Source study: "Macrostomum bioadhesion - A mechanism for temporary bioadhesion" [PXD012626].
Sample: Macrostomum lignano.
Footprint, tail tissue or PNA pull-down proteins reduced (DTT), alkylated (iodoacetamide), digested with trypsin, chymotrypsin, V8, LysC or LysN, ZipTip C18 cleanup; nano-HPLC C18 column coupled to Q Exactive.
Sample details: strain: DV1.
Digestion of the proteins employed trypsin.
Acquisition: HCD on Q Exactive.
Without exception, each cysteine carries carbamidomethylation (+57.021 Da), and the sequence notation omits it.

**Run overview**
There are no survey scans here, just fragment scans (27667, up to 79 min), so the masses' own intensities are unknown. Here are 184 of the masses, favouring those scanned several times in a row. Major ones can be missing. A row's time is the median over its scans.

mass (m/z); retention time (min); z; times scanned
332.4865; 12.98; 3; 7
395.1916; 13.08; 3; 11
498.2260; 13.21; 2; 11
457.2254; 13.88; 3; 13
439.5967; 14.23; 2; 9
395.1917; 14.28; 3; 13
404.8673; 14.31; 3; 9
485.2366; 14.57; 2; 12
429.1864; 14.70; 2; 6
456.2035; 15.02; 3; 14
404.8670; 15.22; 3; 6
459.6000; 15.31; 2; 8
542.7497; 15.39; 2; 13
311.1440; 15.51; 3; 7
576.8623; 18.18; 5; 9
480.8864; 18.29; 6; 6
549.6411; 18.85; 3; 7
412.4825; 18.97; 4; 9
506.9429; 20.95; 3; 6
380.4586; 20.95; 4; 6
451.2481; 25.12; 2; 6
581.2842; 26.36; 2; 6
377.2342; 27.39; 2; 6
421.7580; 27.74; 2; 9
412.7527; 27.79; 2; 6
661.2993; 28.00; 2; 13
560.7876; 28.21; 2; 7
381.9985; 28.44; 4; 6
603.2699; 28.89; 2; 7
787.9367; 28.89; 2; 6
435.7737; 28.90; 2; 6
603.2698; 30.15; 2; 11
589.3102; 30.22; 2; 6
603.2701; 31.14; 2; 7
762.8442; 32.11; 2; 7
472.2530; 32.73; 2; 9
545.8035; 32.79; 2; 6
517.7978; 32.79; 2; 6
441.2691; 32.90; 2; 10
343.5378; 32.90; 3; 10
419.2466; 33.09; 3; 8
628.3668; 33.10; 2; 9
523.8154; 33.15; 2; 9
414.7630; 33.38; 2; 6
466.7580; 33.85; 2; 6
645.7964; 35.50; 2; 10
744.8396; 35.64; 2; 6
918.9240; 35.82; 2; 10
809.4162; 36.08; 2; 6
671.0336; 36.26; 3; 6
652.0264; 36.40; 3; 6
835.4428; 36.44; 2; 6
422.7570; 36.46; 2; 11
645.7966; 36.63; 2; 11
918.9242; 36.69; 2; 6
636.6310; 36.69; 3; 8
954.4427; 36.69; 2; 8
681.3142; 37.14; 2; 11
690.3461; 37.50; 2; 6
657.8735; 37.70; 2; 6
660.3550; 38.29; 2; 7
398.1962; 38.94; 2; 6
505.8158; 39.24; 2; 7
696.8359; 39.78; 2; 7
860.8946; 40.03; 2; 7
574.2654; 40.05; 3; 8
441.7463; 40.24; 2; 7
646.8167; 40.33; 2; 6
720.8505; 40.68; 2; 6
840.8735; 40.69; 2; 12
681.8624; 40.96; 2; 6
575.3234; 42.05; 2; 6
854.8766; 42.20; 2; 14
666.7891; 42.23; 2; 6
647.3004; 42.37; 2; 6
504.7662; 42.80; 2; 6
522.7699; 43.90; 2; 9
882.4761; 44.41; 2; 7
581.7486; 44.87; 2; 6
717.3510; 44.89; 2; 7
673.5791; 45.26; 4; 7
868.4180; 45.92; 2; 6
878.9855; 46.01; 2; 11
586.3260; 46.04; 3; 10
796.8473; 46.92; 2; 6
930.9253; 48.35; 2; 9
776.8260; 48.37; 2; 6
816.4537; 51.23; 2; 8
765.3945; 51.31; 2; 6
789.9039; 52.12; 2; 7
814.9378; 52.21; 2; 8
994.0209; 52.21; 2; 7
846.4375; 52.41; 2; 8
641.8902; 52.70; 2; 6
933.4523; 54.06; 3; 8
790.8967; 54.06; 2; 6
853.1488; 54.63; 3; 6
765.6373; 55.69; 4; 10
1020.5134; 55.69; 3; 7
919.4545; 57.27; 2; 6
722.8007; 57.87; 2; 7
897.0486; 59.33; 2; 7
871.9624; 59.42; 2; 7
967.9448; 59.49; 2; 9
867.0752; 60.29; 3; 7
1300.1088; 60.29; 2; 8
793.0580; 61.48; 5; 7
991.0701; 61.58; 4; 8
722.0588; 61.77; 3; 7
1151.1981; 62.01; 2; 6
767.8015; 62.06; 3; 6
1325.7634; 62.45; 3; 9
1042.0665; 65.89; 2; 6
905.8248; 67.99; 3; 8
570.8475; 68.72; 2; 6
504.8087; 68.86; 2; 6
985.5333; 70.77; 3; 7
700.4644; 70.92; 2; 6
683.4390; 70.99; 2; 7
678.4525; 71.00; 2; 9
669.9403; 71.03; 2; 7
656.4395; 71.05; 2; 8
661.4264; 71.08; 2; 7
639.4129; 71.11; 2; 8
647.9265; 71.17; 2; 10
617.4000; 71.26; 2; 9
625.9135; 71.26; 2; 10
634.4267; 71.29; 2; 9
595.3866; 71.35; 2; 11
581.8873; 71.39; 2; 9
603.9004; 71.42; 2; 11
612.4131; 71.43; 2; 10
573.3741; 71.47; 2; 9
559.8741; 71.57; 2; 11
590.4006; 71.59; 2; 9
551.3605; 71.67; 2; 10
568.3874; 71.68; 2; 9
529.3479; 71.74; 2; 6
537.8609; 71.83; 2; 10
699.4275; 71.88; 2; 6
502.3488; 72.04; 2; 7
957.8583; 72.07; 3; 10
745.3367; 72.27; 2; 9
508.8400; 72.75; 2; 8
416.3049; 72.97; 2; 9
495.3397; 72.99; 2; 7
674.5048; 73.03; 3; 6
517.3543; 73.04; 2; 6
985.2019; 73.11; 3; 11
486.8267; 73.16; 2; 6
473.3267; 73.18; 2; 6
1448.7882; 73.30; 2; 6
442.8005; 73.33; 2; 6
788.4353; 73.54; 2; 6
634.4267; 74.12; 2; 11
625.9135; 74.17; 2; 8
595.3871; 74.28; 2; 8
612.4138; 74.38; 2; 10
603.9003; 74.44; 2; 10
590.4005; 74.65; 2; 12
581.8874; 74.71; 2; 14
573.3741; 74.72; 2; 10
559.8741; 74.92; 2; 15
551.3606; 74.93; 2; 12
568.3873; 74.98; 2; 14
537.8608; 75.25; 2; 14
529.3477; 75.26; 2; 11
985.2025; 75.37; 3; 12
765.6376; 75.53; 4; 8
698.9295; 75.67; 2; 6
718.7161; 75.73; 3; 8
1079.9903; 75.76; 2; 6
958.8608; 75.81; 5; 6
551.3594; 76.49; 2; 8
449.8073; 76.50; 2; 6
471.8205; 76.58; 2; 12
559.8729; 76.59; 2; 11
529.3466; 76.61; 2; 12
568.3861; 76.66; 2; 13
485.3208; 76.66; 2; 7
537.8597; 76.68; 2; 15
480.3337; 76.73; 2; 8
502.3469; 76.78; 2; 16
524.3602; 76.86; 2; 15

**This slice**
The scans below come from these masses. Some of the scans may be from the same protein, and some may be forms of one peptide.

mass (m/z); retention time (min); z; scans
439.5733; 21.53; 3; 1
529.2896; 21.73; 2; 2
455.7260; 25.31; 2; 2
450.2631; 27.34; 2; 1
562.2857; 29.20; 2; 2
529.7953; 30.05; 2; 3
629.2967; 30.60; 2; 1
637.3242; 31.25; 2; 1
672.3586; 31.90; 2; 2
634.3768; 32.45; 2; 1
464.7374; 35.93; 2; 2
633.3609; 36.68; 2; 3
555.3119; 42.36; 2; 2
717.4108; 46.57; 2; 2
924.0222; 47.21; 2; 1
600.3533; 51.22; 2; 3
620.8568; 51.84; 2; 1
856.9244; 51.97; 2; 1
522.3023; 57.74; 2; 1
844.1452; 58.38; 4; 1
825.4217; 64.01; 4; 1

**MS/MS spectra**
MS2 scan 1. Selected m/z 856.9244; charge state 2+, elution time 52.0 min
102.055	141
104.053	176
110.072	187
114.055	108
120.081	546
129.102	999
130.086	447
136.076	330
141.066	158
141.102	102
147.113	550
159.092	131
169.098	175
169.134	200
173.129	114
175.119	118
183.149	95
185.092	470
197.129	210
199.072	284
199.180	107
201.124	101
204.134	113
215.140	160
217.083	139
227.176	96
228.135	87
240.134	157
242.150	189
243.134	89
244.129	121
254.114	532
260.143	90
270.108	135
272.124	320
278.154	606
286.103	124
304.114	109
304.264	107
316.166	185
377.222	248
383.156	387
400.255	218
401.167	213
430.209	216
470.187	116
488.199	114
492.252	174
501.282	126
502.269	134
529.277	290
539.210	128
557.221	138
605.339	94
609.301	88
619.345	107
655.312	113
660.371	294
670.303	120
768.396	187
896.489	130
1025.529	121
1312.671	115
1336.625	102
Call: (+42.01)-AASESSLEKLYDVMK
ID confidence: 99%
Other contenders: nothing close
Source protein: Uncharacterized protein (BOX15_Mlig008955g1, A0A267GSD7)
Fragment matches:
147.113,y1
278.154,y2
377.222,y3
492.252,y4
655.312,y5
768.396,y6
896.489,y7
1025.529,y8
1312.671,y11
114.055,b1
185.092,b2
272.124,b3
401.167,b4
488.199,b5
1336.625,b12
129.102,y1-H2O
130.086,y1-NH3
260.143,y2-H2O
254.114,b3-H2O
383.156,b4-H2O
470.187,b5-H2O
557.221,b6-H2O
670.303,b7-H2O
244.129,a3
173.129,int(SL-CO)
199.072,int(SE-H2O)
201.124,int(SL)
215.140,int(LE-CO)
217.083,int(SE)
243.134,int(LE)
286.103,int(SES-H2O)
304.114,int(SES)
102.055,E immonium
104.053,M immonium
136.076,Y immonium

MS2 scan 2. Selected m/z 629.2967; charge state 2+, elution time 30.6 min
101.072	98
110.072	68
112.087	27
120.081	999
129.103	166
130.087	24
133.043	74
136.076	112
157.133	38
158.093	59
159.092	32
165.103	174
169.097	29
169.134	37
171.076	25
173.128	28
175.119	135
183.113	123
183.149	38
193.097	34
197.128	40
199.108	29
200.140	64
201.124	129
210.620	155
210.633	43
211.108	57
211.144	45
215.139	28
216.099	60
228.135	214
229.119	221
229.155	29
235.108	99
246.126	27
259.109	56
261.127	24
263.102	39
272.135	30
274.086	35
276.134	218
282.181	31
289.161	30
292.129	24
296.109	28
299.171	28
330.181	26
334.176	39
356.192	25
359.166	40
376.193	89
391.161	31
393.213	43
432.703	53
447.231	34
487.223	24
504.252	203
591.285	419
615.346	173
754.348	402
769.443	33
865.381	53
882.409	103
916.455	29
Call: LDFQYSGASGGR
ID confidence: 99%
Other contenders: nothing close
Source protein: BTB domain-containing protein (BOX15_Mlig013387g1, A0A267F938)
Fragment matches:
175.119,y1
289.161,y3
447.231,y5
591.285,y7
229.119,b2
376.193,b3
504.252,b4
754.348,b6
882.409,b8
158.093,y1-NH3
272.135,y3-NH3
359.166,y4-NH3
432.703,y9-H2O^2
211.108,b2-H2O
487.223,b4-NH3
865.381,b8-NH3
201.124,a2
216.099,int(SGA)
235.108,int(DF-CO)
263.102,int(DF)
276.134,int(FQ)
292.129,int(QY)
391.161,int(DFQ)
101.072,Q immonium
112.087,R-NH3 immonium
120.081,F immonium
136.076,Y immonium

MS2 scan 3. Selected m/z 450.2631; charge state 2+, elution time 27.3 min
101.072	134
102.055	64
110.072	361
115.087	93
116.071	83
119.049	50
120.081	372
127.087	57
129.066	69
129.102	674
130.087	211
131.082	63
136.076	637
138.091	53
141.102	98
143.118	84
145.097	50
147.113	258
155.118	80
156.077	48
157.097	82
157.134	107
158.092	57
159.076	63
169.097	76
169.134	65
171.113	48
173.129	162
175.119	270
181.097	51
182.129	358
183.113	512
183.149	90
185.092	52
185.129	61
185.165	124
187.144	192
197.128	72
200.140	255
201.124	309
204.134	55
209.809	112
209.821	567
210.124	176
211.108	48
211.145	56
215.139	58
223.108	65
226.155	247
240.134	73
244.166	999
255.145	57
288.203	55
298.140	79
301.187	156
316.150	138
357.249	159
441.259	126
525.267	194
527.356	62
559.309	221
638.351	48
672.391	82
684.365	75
Call: QVISDLPK
ID confidence: 95%
Other contenders: nothing close
Source protein: Uncharacterized protein (BOX15_Mlig008955g1, A0A267GSD7)
Fragment matches:
147.113,y1
244.166,y2
357.249,y3
559.309,y5
672.391,y6
129.102,y1-H2O
130.087,y1-NH3
226.155,y2-H2O
210.124,b2-H2O
211.108,b2-NH3
525.267,b5-H2O
638.351,b6-H2O
101.072,a1
200.140,a2
441.259,precursor-H2O^2
298.140,int(ISD-H2O)
316.150,int(ISD)

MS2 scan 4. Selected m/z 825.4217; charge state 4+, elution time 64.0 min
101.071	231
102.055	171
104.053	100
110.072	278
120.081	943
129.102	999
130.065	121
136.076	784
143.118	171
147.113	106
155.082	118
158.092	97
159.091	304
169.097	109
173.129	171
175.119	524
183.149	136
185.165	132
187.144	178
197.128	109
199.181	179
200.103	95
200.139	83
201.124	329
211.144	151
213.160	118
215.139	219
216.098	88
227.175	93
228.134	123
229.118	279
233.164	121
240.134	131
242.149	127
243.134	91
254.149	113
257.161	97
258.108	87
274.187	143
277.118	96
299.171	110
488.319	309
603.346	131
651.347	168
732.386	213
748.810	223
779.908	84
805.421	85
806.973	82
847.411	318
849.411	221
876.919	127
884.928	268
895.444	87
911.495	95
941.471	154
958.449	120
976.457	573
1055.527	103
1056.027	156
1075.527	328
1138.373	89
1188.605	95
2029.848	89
Call: LFKDFPDEQKTAYNALIDLVEDEDTLVR selected as M+1
ID confidence: 90%
Other contenders: nothing close
Source protein: Uncharacterized protein (BOX15_Mlig008955g1, A0A267GSD7)
Fragment matches:
175.119,y1
274.187,y2
488.319,y4
603.346,y5
732.386,y6
847.411,y7
976.457,y8
1075.527,y9
1188.605,y10
651.347,b5
849.411,b14^2
884.928,b15^2
941.471,b16^2
1055.527,b18^2
158.092,y1-NH3
257.161,y2-NH3
958.449,y8-H2O
233.164,a2
185.165,int(LV-CO)
187.144,int(TL-CO)
197.128,int(TL-H2O)
199.181,int(LI-CO)
201.124,int(ID-CO)
213.160,int(LV)
215.139,int(TL)
227.175,int(LI)
229.118,int(ID)
258.108,int(EQ)
299.171,int(NAL)
101.071,Q immonium
102.055,E immonium
120.081,F immonium
136.076,Y immonium
1056.027,b18^2 13C

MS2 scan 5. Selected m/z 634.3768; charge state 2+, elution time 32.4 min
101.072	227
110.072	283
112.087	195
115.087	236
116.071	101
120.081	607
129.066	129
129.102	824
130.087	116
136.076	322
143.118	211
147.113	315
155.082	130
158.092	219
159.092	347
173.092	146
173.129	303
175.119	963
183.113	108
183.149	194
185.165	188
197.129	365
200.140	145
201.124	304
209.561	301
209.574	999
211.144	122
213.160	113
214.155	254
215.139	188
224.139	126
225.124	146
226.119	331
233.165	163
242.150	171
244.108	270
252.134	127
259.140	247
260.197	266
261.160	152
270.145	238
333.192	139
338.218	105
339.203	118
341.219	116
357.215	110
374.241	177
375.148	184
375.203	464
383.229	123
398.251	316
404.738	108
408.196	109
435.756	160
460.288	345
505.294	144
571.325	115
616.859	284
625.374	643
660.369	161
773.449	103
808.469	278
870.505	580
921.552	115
Call: QLRPLAELATR
ID confidence: 99%
Other contenders: nothing close
Source protein: BTB domain-containing protein (BOX15_Mlig013387g1, A0A267F938)
Fragment matches:
175.119,y1
460.288,y4
660.369,y6
773.449,y7
870.505,y8
435.756,y8^2
242.150,b2
398.251,b3
808.469,b7
404.738,b7^2
921.552,b8
158.092,y1-NH3
259.140,y2-NH3
571.325,y5-H2O
505.294,y9-NH3^2
224.139,b2-H2O
225.124,b2-NH3
101.072,a1
214.155,a2
625.374,precursor-H2O^2
112.087,R-NH3 immonium

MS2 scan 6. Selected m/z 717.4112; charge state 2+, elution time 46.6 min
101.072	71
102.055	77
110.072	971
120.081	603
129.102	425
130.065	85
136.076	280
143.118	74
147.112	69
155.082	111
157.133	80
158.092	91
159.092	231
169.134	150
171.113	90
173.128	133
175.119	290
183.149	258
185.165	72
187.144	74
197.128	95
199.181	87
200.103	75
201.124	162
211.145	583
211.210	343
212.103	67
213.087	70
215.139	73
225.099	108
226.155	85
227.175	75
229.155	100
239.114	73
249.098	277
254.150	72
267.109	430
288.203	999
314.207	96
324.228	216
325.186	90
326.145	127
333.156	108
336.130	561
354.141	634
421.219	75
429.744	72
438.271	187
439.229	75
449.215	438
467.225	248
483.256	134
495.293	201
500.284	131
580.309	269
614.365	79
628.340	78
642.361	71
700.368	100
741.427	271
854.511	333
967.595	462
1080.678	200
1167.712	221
Call: (+42.01)-SHSILLIQPDLR
ID confidence: 99%
Other contenders: nothing close
Source protein: GYF domain-containing protein (A0A1I8H9G3)
Fragment matches:
175.119,y1
288.203,y2
500.284,y4
628.340,y5
741.427,y6
854.511,y7
967.595,y8
1080.678,y9
1167.712,y10
267.109,b2
354.141,b3
467.225,b4
580.309,b5
158.092,y1-NH3
483.256,y4-NH3
249.098,b2-H2O
336.130,b3-H2O
449.215,b4-H2O
102.055,a1
239.114,a2
326.145,a3
439.229,a4
173.128,int(SI-CO)
199.181,int(IL-CO)
201.124,int(SI)
213.087,int(PD)
225.099,int(HS)
227.175,int(IL)
314.207,int(SIL)
101.072,Q immonium
110.072,H immonium

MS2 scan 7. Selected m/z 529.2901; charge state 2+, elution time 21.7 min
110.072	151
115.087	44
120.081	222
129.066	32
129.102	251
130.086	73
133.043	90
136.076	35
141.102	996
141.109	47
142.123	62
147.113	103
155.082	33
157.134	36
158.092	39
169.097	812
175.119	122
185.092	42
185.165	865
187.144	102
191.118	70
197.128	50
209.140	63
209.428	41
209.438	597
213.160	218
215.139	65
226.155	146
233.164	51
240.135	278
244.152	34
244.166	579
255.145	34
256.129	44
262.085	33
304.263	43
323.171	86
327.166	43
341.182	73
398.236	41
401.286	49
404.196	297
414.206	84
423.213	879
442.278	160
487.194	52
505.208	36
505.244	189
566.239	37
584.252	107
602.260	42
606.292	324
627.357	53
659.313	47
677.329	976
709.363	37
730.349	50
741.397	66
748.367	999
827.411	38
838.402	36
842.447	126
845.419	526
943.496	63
Call: VLPAATTCPK
ID confidence: 99%
Other contenders: nothing close
Source protein: Fumarylacetoacetase (BOX15_Mlig033367g2, A0A267GRP9)
Fragment matches:
147.113,y1
244.166,y2
404.196,y3
505.244,y4
606.292,y5
677.329,y6
748.367,y7
845.419,y8
423.213,y8^2
213.160,b2
129.102,y1-H2O
130.086,y1-NH3
226.155,y2-H2O
659.313,y6-H2O
730.349,y7-H2O
827.411,y8-H2O
414.206,y8-H2O^2
185.165,a2
141.102,int(PA-CO)
169.097,int(PA)
240.135,int(PAA)
262.085,int(TC)
341.182,int(PAAT)
602.260,int(PAATTC)
133.043,C(cam) immonium

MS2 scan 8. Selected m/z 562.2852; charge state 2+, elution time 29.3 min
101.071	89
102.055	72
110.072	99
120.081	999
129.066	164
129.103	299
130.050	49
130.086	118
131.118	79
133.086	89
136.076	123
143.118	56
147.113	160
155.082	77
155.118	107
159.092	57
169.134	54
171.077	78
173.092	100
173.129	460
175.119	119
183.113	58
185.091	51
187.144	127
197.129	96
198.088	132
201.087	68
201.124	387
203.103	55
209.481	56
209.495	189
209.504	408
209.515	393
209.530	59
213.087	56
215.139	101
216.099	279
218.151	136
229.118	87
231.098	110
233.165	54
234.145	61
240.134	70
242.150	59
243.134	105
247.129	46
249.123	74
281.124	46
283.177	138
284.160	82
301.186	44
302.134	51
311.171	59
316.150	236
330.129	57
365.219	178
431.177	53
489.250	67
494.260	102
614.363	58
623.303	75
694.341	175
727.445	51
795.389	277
Call: AGSLTAEEFAK
ID confidence: 99%
Other contenders: nothing close
Source protein: BTB domain-containing protein (BOX15_Mlig013387g1, A0A267F938)
Fragment matches:
147.113,y1
218.151,y2
365.219,y3
494.260,y4
623.303,y5
694.341,y6
795.389,y7
129.066,b2
216.099,b3
129.103,y1-H2O
130.086,y1-NH3
201.124,y2-NH3
489.250,y9-H2O^2
198.088,b3-H2O
311.171,b4-H2O
101.071,a2
302.134,int(TAE)
330.129,int(AEE)
431.177,int(TAEE)
102.055,E immonium
120.081,F immonium

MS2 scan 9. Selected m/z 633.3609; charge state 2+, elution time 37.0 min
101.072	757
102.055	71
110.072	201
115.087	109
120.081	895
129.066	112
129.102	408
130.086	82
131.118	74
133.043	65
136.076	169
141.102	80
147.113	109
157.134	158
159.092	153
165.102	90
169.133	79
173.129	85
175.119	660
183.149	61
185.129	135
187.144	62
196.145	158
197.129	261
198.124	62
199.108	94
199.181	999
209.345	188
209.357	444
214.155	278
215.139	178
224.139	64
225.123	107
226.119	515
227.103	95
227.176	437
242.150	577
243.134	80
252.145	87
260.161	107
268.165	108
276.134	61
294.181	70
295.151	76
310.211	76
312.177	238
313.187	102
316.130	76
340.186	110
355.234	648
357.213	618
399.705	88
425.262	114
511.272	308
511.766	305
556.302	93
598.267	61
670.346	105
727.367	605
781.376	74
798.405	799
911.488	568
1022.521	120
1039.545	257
Call: LLQLAGNMLHR
ID confidence: 99%
Other contenders: nothing close
Source protein: BTB domain-containing protein (BOX15_Mlig013387g1, A0A267F938)
Fragment matches:
175.119,y1
312.177,y2
425.262,y3
556.302,y4
670.346,y5
727.367,y6
798.405,y7
399.705,y7^2
911.488,y8
1039.545,y9
227.176,b2
355.234,b3
295.151,y2-NH3
781.376,y7-NH3
1022.521,y9-NH3
511.766,y9-NH3^2
199.181,a2
129.066,int(AG)
157.134,int(LA-CO)
185.129,int(LA)
214.155,int(LQ-CO)
242.150,int(LQ)
313.187,int(QLA)
101.072,Q immonium
110.072,H immonium

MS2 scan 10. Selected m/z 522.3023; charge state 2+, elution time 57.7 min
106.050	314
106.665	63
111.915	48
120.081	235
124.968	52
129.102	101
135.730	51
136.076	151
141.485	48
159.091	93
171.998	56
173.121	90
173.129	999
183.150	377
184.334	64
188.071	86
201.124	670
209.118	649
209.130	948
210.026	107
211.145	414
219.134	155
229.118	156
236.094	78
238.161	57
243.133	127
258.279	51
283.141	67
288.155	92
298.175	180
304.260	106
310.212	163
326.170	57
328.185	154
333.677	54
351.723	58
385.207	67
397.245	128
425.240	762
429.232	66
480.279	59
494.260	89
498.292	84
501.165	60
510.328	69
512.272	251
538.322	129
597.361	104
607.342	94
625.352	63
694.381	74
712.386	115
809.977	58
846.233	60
Call: SLSPIVDLIS
ID confidence: 99%
Other contenders: nothing close
Source protein: BTB domain-containing protein (BOX15_Mlig013387g1, A0A267F938)
Fragment matches:
106.050,y1
219.134,y2
201.124,b2
288.155,b3
385.207,b4
498.292,b5
597.361,b6
712.386,b7
429.232,y4-H2O
480.279,b5-H2O
694.381,b7-H2O
173.129,a2
298.175,int(LSP)
310.212,int(PIV)
328.185,int(IVD)
397.245,int(SPIV)
425.240,int(PIVD)
538.322,int(PIVDL)

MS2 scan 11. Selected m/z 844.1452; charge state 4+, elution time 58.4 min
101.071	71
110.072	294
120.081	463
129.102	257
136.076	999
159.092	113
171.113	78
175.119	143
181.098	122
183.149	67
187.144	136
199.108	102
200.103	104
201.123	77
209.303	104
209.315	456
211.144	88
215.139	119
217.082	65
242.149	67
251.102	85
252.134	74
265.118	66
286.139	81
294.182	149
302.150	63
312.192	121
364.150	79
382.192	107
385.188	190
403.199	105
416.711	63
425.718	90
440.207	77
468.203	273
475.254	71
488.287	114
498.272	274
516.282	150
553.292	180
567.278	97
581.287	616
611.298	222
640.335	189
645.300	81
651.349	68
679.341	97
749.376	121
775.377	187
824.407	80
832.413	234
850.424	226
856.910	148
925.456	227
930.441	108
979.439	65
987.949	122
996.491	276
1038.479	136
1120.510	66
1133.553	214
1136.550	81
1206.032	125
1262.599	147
Call: AQMHLPATIGDYTDFYSSIEHATNVGTMFR
ID confidence: 99%
Other contenders: nothing close
Source protein: Fumarylacetoacetase (BOX15_Mlig033367g2, A0A267GRP9)
Fragment matches:
175.119,y1
611.298,y5
824.407,y7
925.456,y8
996.491,y9
1133.553,y10
567.278,y10^2
1262.599,y11
775.377,y14^2
856.910,y15^2
930.441,y16^2
987.949,y17^2
1038.479,y18^2
1206.032,y21^2
200.103,b2
468.203,b4
581.287,b5
749.376,b7
850.424,b8
425.718,b8^2
679.341,y12-H2O^2
979.439,y17-NH3^2
832.413,b8-H2O
416.711,b8-H2O^2
440.207,a4
553.292,a5
171.113,int(IG)
183.149,int(LP-CO)
187.144,int(TI-CO)
201.123,int(SI)
211.144,int(LP)
215.139,int(TI)
217.082,int(TD)
251.102,int(YS)
265.118,int(YT)
286.139,int(IGD)
364.150,int(TDF)
382.192,int(MHL)
101.071,Q immonium
110.072,H immonium
120.081,F immonium
136.076,Y immonium

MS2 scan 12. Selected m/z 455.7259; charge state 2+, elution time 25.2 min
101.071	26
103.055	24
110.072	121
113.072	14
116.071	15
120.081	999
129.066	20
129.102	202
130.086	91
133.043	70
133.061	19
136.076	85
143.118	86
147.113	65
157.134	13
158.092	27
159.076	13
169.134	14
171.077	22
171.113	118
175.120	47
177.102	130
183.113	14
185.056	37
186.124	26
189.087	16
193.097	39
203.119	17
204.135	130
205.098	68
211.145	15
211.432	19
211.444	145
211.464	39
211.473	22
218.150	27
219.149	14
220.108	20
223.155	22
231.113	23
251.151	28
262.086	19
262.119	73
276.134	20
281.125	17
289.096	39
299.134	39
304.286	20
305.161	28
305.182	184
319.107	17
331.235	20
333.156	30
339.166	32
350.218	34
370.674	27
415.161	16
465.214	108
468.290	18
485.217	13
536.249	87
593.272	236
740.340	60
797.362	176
Call: IGFGACTGK
ID confidence: 99%
Other contenders: nothing close
Source protein: Fumarylacetoacetase (BOX15_Mlig033367g2, A0A267GRP9)
Fragment matches:
147.113,y1
204.135,y2
305.182,y3
465.214,y4
536.249,y5
593.272,y6
740.340,y7
370.674,y7^2
797.362,y8
171.113,b2
129.102,y1-H2O
130.086,y1-NH3
186.124,y2-H2O
143.118,a2
101.071,int(GA-CO)
129.066,int(GA)
159.076,int(TG)
177.102,int(GF-CO)
205.098,int(GF)
262.086,int(CT)
262.119,int(GFG)
276.134,int(FGA)
289.096,int(GAC)
319.107,int(CTG)
333.156,int(GFGA)
120.081,F immonium
133.043,C(cam) immonium

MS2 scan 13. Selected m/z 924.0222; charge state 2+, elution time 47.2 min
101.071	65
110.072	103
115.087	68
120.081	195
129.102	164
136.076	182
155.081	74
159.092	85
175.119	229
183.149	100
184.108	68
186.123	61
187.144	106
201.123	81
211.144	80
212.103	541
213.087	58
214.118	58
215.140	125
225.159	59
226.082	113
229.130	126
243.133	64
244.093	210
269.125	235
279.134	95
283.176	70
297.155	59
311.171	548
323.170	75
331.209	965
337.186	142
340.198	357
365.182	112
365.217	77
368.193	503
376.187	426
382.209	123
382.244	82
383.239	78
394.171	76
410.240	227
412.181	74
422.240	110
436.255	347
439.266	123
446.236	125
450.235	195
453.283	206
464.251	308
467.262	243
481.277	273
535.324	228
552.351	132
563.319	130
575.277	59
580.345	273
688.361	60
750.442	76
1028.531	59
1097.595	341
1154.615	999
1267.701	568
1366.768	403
Call: IGPNVVIGPNVVIEDGVR
ID confidence: 99%
Other contenders: nothing close
Source protein: NTP_transferase domain-containing protein (A0A1I8F347)
Fragment matches:
175.119,y1
331.209,y3
446.236,y4
575.277,y5
688.361,y6
1097.595,y10
1154.615,y11
1267.701,y12
1366.768,y13
382.209,b4
481.277,b5
580.345,b6
365.182,b4-NH3
464.251,b5-NH3
563.319,b6-NH3
453.283,a5
552.351,a6
155.081,int(GP)
184.108,int(PN-CO)
186.123,int(NV-CO)
212.103,int(PN)
214.118,int(NV)
215.140,int(IE-CO)
243.133,int(IE)
269.125,int(GPN)
311.171,int(PNV)
368.193,int(GPNV)
410.240,int(PNVV)

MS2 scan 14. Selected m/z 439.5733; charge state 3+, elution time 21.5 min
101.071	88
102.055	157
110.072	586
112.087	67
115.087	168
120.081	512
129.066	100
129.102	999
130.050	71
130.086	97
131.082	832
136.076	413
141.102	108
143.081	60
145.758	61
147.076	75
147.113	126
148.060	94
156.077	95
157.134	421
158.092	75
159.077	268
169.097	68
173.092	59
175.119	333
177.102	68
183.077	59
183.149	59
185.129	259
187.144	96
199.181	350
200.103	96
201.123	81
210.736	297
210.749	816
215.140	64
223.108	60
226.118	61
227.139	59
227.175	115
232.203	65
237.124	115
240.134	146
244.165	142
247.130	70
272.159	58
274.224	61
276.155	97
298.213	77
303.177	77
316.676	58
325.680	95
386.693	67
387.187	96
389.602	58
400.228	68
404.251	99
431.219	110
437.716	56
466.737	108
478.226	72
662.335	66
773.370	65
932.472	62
Call: SALLAAQEEKKE
ID confidence: 99%
Other contenders: nothing close
Source protein: Glutaredoxin-related protein 5, mitochondrial (BOX15_Mlig012208g2, A0A267FPQ9)
Fragment matches:
148.060,y1
276.155,y2
404.251,y3
662.335,y5
431.219,y7^2
932.472,y8
466.737,y8^2
159.077,b2
272.159,b3
130.050,y1-H2O
773.370,y6-NH3
386.693,y6-H2O^2
387.187,y6-NH3^2
131.082,a2
244.165,a3
298.213,int(ALL)
101.071,Q immonium
102.055,E immonium

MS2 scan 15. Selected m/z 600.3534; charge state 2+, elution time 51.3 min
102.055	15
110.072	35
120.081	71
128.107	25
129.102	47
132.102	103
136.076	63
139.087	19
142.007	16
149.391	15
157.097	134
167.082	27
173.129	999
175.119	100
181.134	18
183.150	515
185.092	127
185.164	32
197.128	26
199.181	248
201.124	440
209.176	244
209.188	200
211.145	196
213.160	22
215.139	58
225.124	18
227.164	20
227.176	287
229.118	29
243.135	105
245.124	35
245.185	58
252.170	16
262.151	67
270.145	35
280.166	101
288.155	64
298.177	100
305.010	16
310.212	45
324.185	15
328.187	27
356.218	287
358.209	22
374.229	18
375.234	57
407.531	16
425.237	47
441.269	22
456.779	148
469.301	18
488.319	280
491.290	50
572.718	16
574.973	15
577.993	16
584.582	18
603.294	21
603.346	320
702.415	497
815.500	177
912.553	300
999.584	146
Against scan 10, this peptide measures about 156.10 Da heavier. Recurring here: scan 10's b2 and b3. Shifted by that mass: that scan's y1 to 262.151 (y2 here), y2 to 375.234 (y3 here).
Call: SLSPIVDLISR
ID confidence: 99%
Other contenders: nothing close
Source protein: BTB domain-containing protein (BOX15_Mlig013387g1, A0A267F938)
Fragment matches:
175.119,y1
262.151,y2
375.234,y3
488.319,y4
603.346,y5
702.415,y6
815.500,y7
912.553,y8
456.779,y8^2
999.584,y9
201.124,b2
288.155,b3
245.124,y2-NH3
358.209,y3-NH3
491.290,y9-H2O^2
270.145,b3-H2O
173.129,a2
157.097,int(SP-CO)
167.082,int(SP-H2O)
183.150,int(PI-CO)
185.092,int(SP)
185.164,int(IV-CO)
199.181,int(LI-CO)
211.145,int(PI)
213.160,int(IV)
227.176,int(LI)
229.118,int(DL)
280.166,int(LSP-H2O)
298.177,int(LSP)
310.212,int(PIV)
328.187,int(IVD)
425.237,int(PIVD)
441.269,int(IVDL)

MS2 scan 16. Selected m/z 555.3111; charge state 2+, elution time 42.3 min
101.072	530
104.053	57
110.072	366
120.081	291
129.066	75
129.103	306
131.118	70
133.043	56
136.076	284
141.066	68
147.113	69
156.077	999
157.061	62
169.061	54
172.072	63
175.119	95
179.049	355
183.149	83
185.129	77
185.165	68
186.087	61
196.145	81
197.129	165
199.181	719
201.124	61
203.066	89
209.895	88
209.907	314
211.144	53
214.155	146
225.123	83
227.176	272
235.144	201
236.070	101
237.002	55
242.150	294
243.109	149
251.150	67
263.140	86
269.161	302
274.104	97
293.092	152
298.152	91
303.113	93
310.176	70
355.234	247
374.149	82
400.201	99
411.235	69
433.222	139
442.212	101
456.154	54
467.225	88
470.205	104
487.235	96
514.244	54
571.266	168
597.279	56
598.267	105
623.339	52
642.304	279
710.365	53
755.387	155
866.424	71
Relative to scan 9, the neutral mass is about 156.10 Da lighter. The peaks in common include that scan's b2 and b3. Moved by the same mass: scan 9's y2 to 156.077 (y1 here), y3 to 269.161 (y2 here), y4 to 400.201 (y3 here), y5 to 514.244 (y4 here), y6 to 571.266 (y5 here).
Call: LLQLAGNMLH
ID confidence: 99%
Other contenders: nothing close
Source protein: BTB domain-containing protein (BOX15_Mlig013387g1, A0A267F938)
Fragment matches:
156.077,y1
269.161,y2
400.201,y3
514.244,y4
571.266,y5
642.304,y6
755.387,y7
227.176,b2
355.234,b3
251.150,y2-H2O
866.424,y8-NH3
199.181,a2
242.150,int(LAG)
243.109,int(AGN)
303.113,int(GNM)
374.149,int(AGNM)
101.072,Q immonium
104.053,M immonium
110.072,H immonium

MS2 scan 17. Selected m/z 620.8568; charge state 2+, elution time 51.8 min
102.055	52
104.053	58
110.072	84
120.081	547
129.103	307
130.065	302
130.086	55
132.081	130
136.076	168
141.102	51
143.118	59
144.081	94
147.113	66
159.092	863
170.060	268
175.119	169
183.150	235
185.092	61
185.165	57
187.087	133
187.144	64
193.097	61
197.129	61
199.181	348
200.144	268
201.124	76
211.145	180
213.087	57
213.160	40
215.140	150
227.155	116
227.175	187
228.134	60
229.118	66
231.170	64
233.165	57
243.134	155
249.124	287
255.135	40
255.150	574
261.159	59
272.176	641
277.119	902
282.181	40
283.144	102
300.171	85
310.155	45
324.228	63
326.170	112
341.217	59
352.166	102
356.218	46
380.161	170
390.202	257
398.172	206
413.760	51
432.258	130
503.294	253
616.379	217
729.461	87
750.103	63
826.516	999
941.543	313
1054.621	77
Call: WLDPLLAGSIR
ID confidence: 99%
Other contenders: nothing close
Source protein: Acyl-CoA dehydrogenase family member 10 (BOX15_Mlig024520g1, A0A267DJD1)
Fragment matches:
175.119,y1
432.258,y4
503.294,y5
616.379,y6
729.461,y7
826.516,y8
413.760,y8^2
941.543,y9
1054.621,y10
300.171,b2
272.176,a2
324.228,int(PLL)
326.170,int(LDP)
159.092,W immonium

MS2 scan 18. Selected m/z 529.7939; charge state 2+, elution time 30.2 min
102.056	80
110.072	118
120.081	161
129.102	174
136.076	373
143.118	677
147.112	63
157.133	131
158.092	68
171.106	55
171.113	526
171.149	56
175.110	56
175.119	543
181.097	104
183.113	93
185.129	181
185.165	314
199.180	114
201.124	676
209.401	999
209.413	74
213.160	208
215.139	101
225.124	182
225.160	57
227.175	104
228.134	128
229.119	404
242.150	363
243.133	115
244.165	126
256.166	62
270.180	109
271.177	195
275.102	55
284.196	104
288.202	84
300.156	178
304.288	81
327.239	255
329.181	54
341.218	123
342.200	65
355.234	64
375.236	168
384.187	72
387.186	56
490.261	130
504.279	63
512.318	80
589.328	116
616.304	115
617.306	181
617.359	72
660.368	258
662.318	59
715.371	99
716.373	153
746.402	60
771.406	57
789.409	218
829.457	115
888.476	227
Call: AVVEAVDLSR
ID confidence: 98%
Other contenders: nothing close
Source protein: BTB domain-containing protein (BOX15_Mlig013387g1, A0A267F938)
Fragment matches:
175.119,y1
375.236,y3
490.261,y4
589.328,y5
660.368,y6
789.409,y7
888.476,y8
171.113,b2
270.180,b3
158.092,y1-NH3
771.406,y7-H2O
143.118,a2
300.156,int(VEA)
102.056,E immonium

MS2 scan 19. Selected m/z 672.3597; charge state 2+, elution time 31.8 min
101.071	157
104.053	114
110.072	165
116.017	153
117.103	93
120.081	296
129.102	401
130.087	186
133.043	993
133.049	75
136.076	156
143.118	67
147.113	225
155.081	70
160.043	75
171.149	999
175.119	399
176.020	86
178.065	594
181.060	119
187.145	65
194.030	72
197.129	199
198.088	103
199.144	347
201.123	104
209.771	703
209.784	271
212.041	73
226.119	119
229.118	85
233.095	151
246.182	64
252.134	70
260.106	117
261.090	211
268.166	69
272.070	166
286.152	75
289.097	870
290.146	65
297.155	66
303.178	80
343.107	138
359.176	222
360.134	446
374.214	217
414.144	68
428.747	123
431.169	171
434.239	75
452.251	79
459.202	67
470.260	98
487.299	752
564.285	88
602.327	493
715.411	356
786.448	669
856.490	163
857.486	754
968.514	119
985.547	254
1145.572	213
Call: VVCQAAIDLAQR
ID confidence: 99%
Other contenders: nothing close
Source protein: BTB domain-containing protein (BOX15_Mlig013387g1, A0A267F938)
Fragment matches:
175.119,y1
303.178,y2
374.214,y3
487.299,y4
602.327,y5
715.411,y6
786.448,y7
857.486,y8
985.547,y9
1145.572,y10
199.144,b2
359.176,b3
286.152,y2-NH3
968.514,y9-NH3
564.285,y10-H2O^2
171.149,a2
360.134,int(CQA)
431.169,int(CQAA)
459.202,int(VCQA)
101.071,Q immonium
133.043,C(cam) immonium

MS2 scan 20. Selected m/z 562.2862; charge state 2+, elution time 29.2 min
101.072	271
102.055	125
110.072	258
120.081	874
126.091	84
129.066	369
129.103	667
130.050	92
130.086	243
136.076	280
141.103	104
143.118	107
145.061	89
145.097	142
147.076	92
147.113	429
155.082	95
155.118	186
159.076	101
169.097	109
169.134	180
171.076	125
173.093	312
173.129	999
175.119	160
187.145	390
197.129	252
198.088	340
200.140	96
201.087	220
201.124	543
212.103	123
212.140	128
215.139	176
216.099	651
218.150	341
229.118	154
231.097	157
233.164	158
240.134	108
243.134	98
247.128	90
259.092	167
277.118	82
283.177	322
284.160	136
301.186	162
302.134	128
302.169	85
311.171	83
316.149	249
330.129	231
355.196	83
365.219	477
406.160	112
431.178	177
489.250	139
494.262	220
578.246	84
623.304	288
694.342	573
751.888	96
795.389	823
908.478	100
Same precursor as scan 8 and at about the same time. Recurring here: scan 8's b3, y1, y2, y3, y4, y5, y6 and y7.
Call: AGSLTAEEFAK
ID confidence: 99%
Other contenders: nothing close
Source protein: BTB domain-containing protein (BOX15_Mlig013387g1, A0A267F938)
Fragment matches:
147.113,y1
218.150,y2
365.219,y3
494.262,y4
623.304,y5
694.342,y6
795.389,y7
908.478,y8
129.066,b2
216.099,b3
129.103,y1-H2O
130.086,y1-NH3
200.140,y2-H2O
201.124,y2-NH3
489.250,y9-H2O^2
198.088,b3-H2O
311.171,b4-H2O
101.072,a2
145.061,int(GS)
145.097,int(TA-CO)
155.082,int(TA-H2O)
173.093,int(TA)
187.145,int(LT-CO)
197.129,int(LT-H2O)
201.087,int(AE)
215.139,int(LT)
231.097,int(EE-CO)
259.092,int(EE)
277.118,int(EF)
284.160,int(SLT-H2O)
302.134,int(TAE)
302.169,int(SLT)
330.129,int(AEE)
406.160,int(EEF)
431.178,int(TAEE)
102.055,E immonium
120.081,F immonium

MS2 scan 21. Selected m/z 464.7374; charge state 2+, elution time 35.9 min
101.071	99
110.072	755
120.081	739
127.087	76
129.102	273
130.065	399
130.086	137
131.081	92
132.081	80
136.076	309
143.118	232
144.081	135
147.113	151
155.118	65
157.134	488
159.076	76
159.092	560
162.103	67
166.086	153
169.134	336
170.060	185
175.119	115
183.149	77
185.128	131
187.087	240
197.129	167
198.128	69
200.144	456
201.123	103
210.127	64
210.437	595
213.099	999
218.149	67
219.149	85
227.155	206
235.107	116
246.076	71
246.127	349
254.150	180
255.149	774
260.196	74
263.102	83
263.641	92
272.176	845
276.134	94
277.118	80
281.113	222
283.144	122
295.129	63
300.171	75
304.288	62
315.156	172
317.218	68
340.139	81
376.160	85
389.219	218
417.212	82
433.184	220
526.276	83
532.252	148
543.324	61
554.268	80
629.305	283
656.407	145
Call: WLPVGYHG
ID confidence: 99%
Other contenders: nothing close
Source protein: Fumarylacetoacetase (BOX15_Mlig033367g2, A0A267GRP9)
Fragment matches:
213.099,y2
376.160,y3
433.184,y4
532.252,y5
629.305,y6
315.156,y6^2
300.171,b2
272.176,a2
254.150,int(PVG)
417.212,int(PVGY)
110.072,H immonium
136.076,Y immonium
159.092,W immonium

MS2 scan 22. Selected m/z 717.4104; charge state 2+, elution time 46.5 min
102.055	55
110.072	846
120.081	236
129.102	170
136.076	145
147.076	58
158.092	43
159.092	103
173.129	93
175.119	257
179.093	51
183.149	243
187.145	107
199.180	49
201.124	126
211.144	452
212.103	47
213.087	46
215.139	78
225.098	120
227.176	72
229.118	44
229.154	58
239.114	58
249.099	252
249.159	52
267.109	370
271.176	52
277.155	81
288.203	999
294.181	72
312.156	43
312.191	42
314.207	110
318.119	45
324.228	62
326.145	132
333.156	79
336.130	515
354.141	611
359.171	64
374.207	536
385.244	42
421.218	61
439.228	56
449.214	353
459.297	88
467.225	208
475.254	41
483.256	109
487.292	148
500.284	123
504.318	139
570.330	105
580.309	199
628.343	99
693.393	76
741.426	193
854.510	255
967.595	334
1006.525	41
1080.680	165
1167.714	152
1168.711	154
The same precursor as scan 6 and at about the same time. Recurring here: that scan's y2, y4, y5, y6, y7, y8, y9 and y10.
Call: (+42.01)-SHSILLIQPDLR
ID confidence: 99%
Other contenders: nothing close
Source protein: GYF domain-containing protein (A0A1I8H9G3)
Fragment matches:
175.119,y1
288.203,y2
500.284,y4
628.343,y5
741.426,y6
854.510,y7
967.595,y8
1080.680,y9
1167.714,y10
267.109,b2
354.141,b3
467.225,b4
580.309,b5
693.393,b6
158.092,y1-NH3
271.176,y2-NH3
483.256,y4-NH3
249.099,b2-H2O
336.130,b3-H2O
449.214,b4-H2O
102.055,a1
239.114,a2
326.145,a3
439.228,a4
173.129,int(SI-CO)
199.180,int(IL-CO)
201.124,int(SI)
213.087,int(PD)
225.098,int(HS)
227.176,int(IL)
229.118,int(DL)
314.207,int(SIL)
110.072,H immonium
1168.711,y10 13C

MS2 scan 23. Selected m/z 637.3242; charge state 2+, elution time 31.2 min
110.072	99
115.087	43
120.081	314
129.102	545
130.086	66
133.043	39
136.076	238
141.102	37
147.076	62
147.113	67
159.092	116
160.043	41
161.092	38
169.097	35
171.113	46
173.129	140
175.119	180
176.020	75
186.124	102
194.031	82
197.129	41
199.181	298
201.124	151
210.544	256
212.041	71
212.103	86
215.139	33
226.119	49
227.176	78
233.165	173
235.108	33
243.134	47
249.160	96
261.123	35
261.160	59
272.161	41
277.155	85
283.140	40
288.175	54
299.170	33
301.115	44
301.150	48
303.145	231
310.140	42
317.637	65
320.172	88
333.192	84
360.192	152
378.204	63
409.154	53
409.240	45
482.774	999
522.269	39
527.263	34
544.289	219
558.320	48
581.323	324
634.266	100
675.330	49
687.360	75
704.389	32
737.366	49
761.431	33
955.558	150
Call: GKDNALMPNWK
ID confidence: 90%
Other contenders: nothing close
Source protein: Fumarylacetoacetase (BOX15_Mlig033367g2, A0A267GRP9)
Fragment matches:
147.113,y1
333.192,y2
544.289,y4
675.330,y5
186.124,b2
301.150,b3
129.102,y1-H2O
130.086,y1-NH3
527.263,y4-NH3
169.097,b2-NH3
283.140,b3-H2O
235.108,b5-NH3^2
159.092,W immonium

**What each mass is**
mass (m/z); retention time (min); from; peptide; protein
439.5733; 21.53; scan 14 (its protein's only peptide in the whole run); SALLAAQEEKKE; Glutaredoxin-related protein 5, mitochondrial (A0A267FPQ9) (rests on one peptide)
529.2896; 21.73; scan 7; VLPAATTCPK; Fumarylacetoacetase (A0A267GRP9)
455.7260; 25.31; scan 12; IGFGACTGK; Fumarylacetoacetase (A0A267GRP9)
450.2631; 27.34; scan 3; QVISDLPK; Uncharacterized protein (A0A267GSD7)
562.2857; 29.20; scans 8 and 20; AGSLTAEEFAK; BTB domain-containing protein (A0A267F938)
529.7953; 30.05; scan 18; AVVEAVDLSR; BTB domain-containing protein (A0A267F938)
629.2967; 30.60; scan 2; LDFQYSGASGGR; BTB domain-containing protein (A0A267F938)
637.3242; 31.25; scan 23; GKDNALMPNWK; Fumarylacetoacetase (A0A267GRP9)
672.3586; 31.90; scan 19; VVCQAAIDLAQR; BTB domain-containing protein (A0A267F938)
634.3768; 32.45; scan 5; QLRPLAELATR; BTB domain-containing protein (A0A267F938)
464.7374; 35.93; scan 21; WLPVGYHG; Fumarylacetoacetase (A0A267GRP9)
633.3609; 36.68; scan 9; LLQLAGNMLHR; BTB domain-containing protein (A0A267F938)
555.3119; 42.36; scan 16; LLQLAGNMLH; BTB domain-containing protein (A0A267F938)
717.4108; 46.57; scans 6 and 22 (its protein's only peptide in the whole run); (+42.01)-SHSILLIQPDLR; GYF domain-containing protein (A0A1I8H9G3) (rests on one peptide)
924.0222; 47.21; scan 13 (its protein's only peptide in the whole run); IGPNVVIGPNVVIEDGVR; NTP_transferase domain-containing protein (A0A1I8F347) (rests on one peptide)
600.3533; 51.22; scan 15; SLSPIVDLISR; BTB domain-containing protein (A0A267F938)
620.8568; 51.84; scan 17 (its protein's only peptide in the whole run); WLDPLLAGSIR; Acyl-CoA dehydrogenase family member 10 (A0A267DJD1) (rests on one peptide)
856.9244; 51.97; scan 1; (+42.01)-AASESSLEKLYDVMK; Uncharacterized protein (A0A267GSD7)
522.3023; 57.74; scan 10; SLSPIVDLIS; BTB domain-containing protein (A0A267F938)
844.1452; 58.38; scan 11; AQMHLPATIGDYTDFYSSIEHATNVGTMFR; Fumarylacetoacetase (A0A267GRP9)
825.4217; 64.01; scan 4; LFKDFPDEQKTAYNALIDLVEDEDTLVR selected as M+1; Uncharacterized protein (A0A267GSD7)

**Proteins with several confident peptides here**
- Scans 1, 3 and 4: 3 peptides of Uncharacterized protein (BOX15_Mlig008955g1, A0A267GSD7). These scans cover residues 2-16, 58-85 and 87-94 of its 521 residues.
- Scans 2, 5, 8, 9, 10, 15, 16, 18, 19 and 20: 9 peptides of BTB domain-containing protein (BOX15_Mlig013387g1, A0A267F938). These scans cover residues 122-132, 193-203, 346-356, 408-418, 455-464, 483-494 and 583-594 of its 600 residues.
- Scans 7, 11, 12, 21 and 23: 5 peptides of Fumarylacetoacetase (BOX15_Mlig033367g2, A0A267GRP9). These scans cover residues 117-165 and 407-425 of its 425 residues.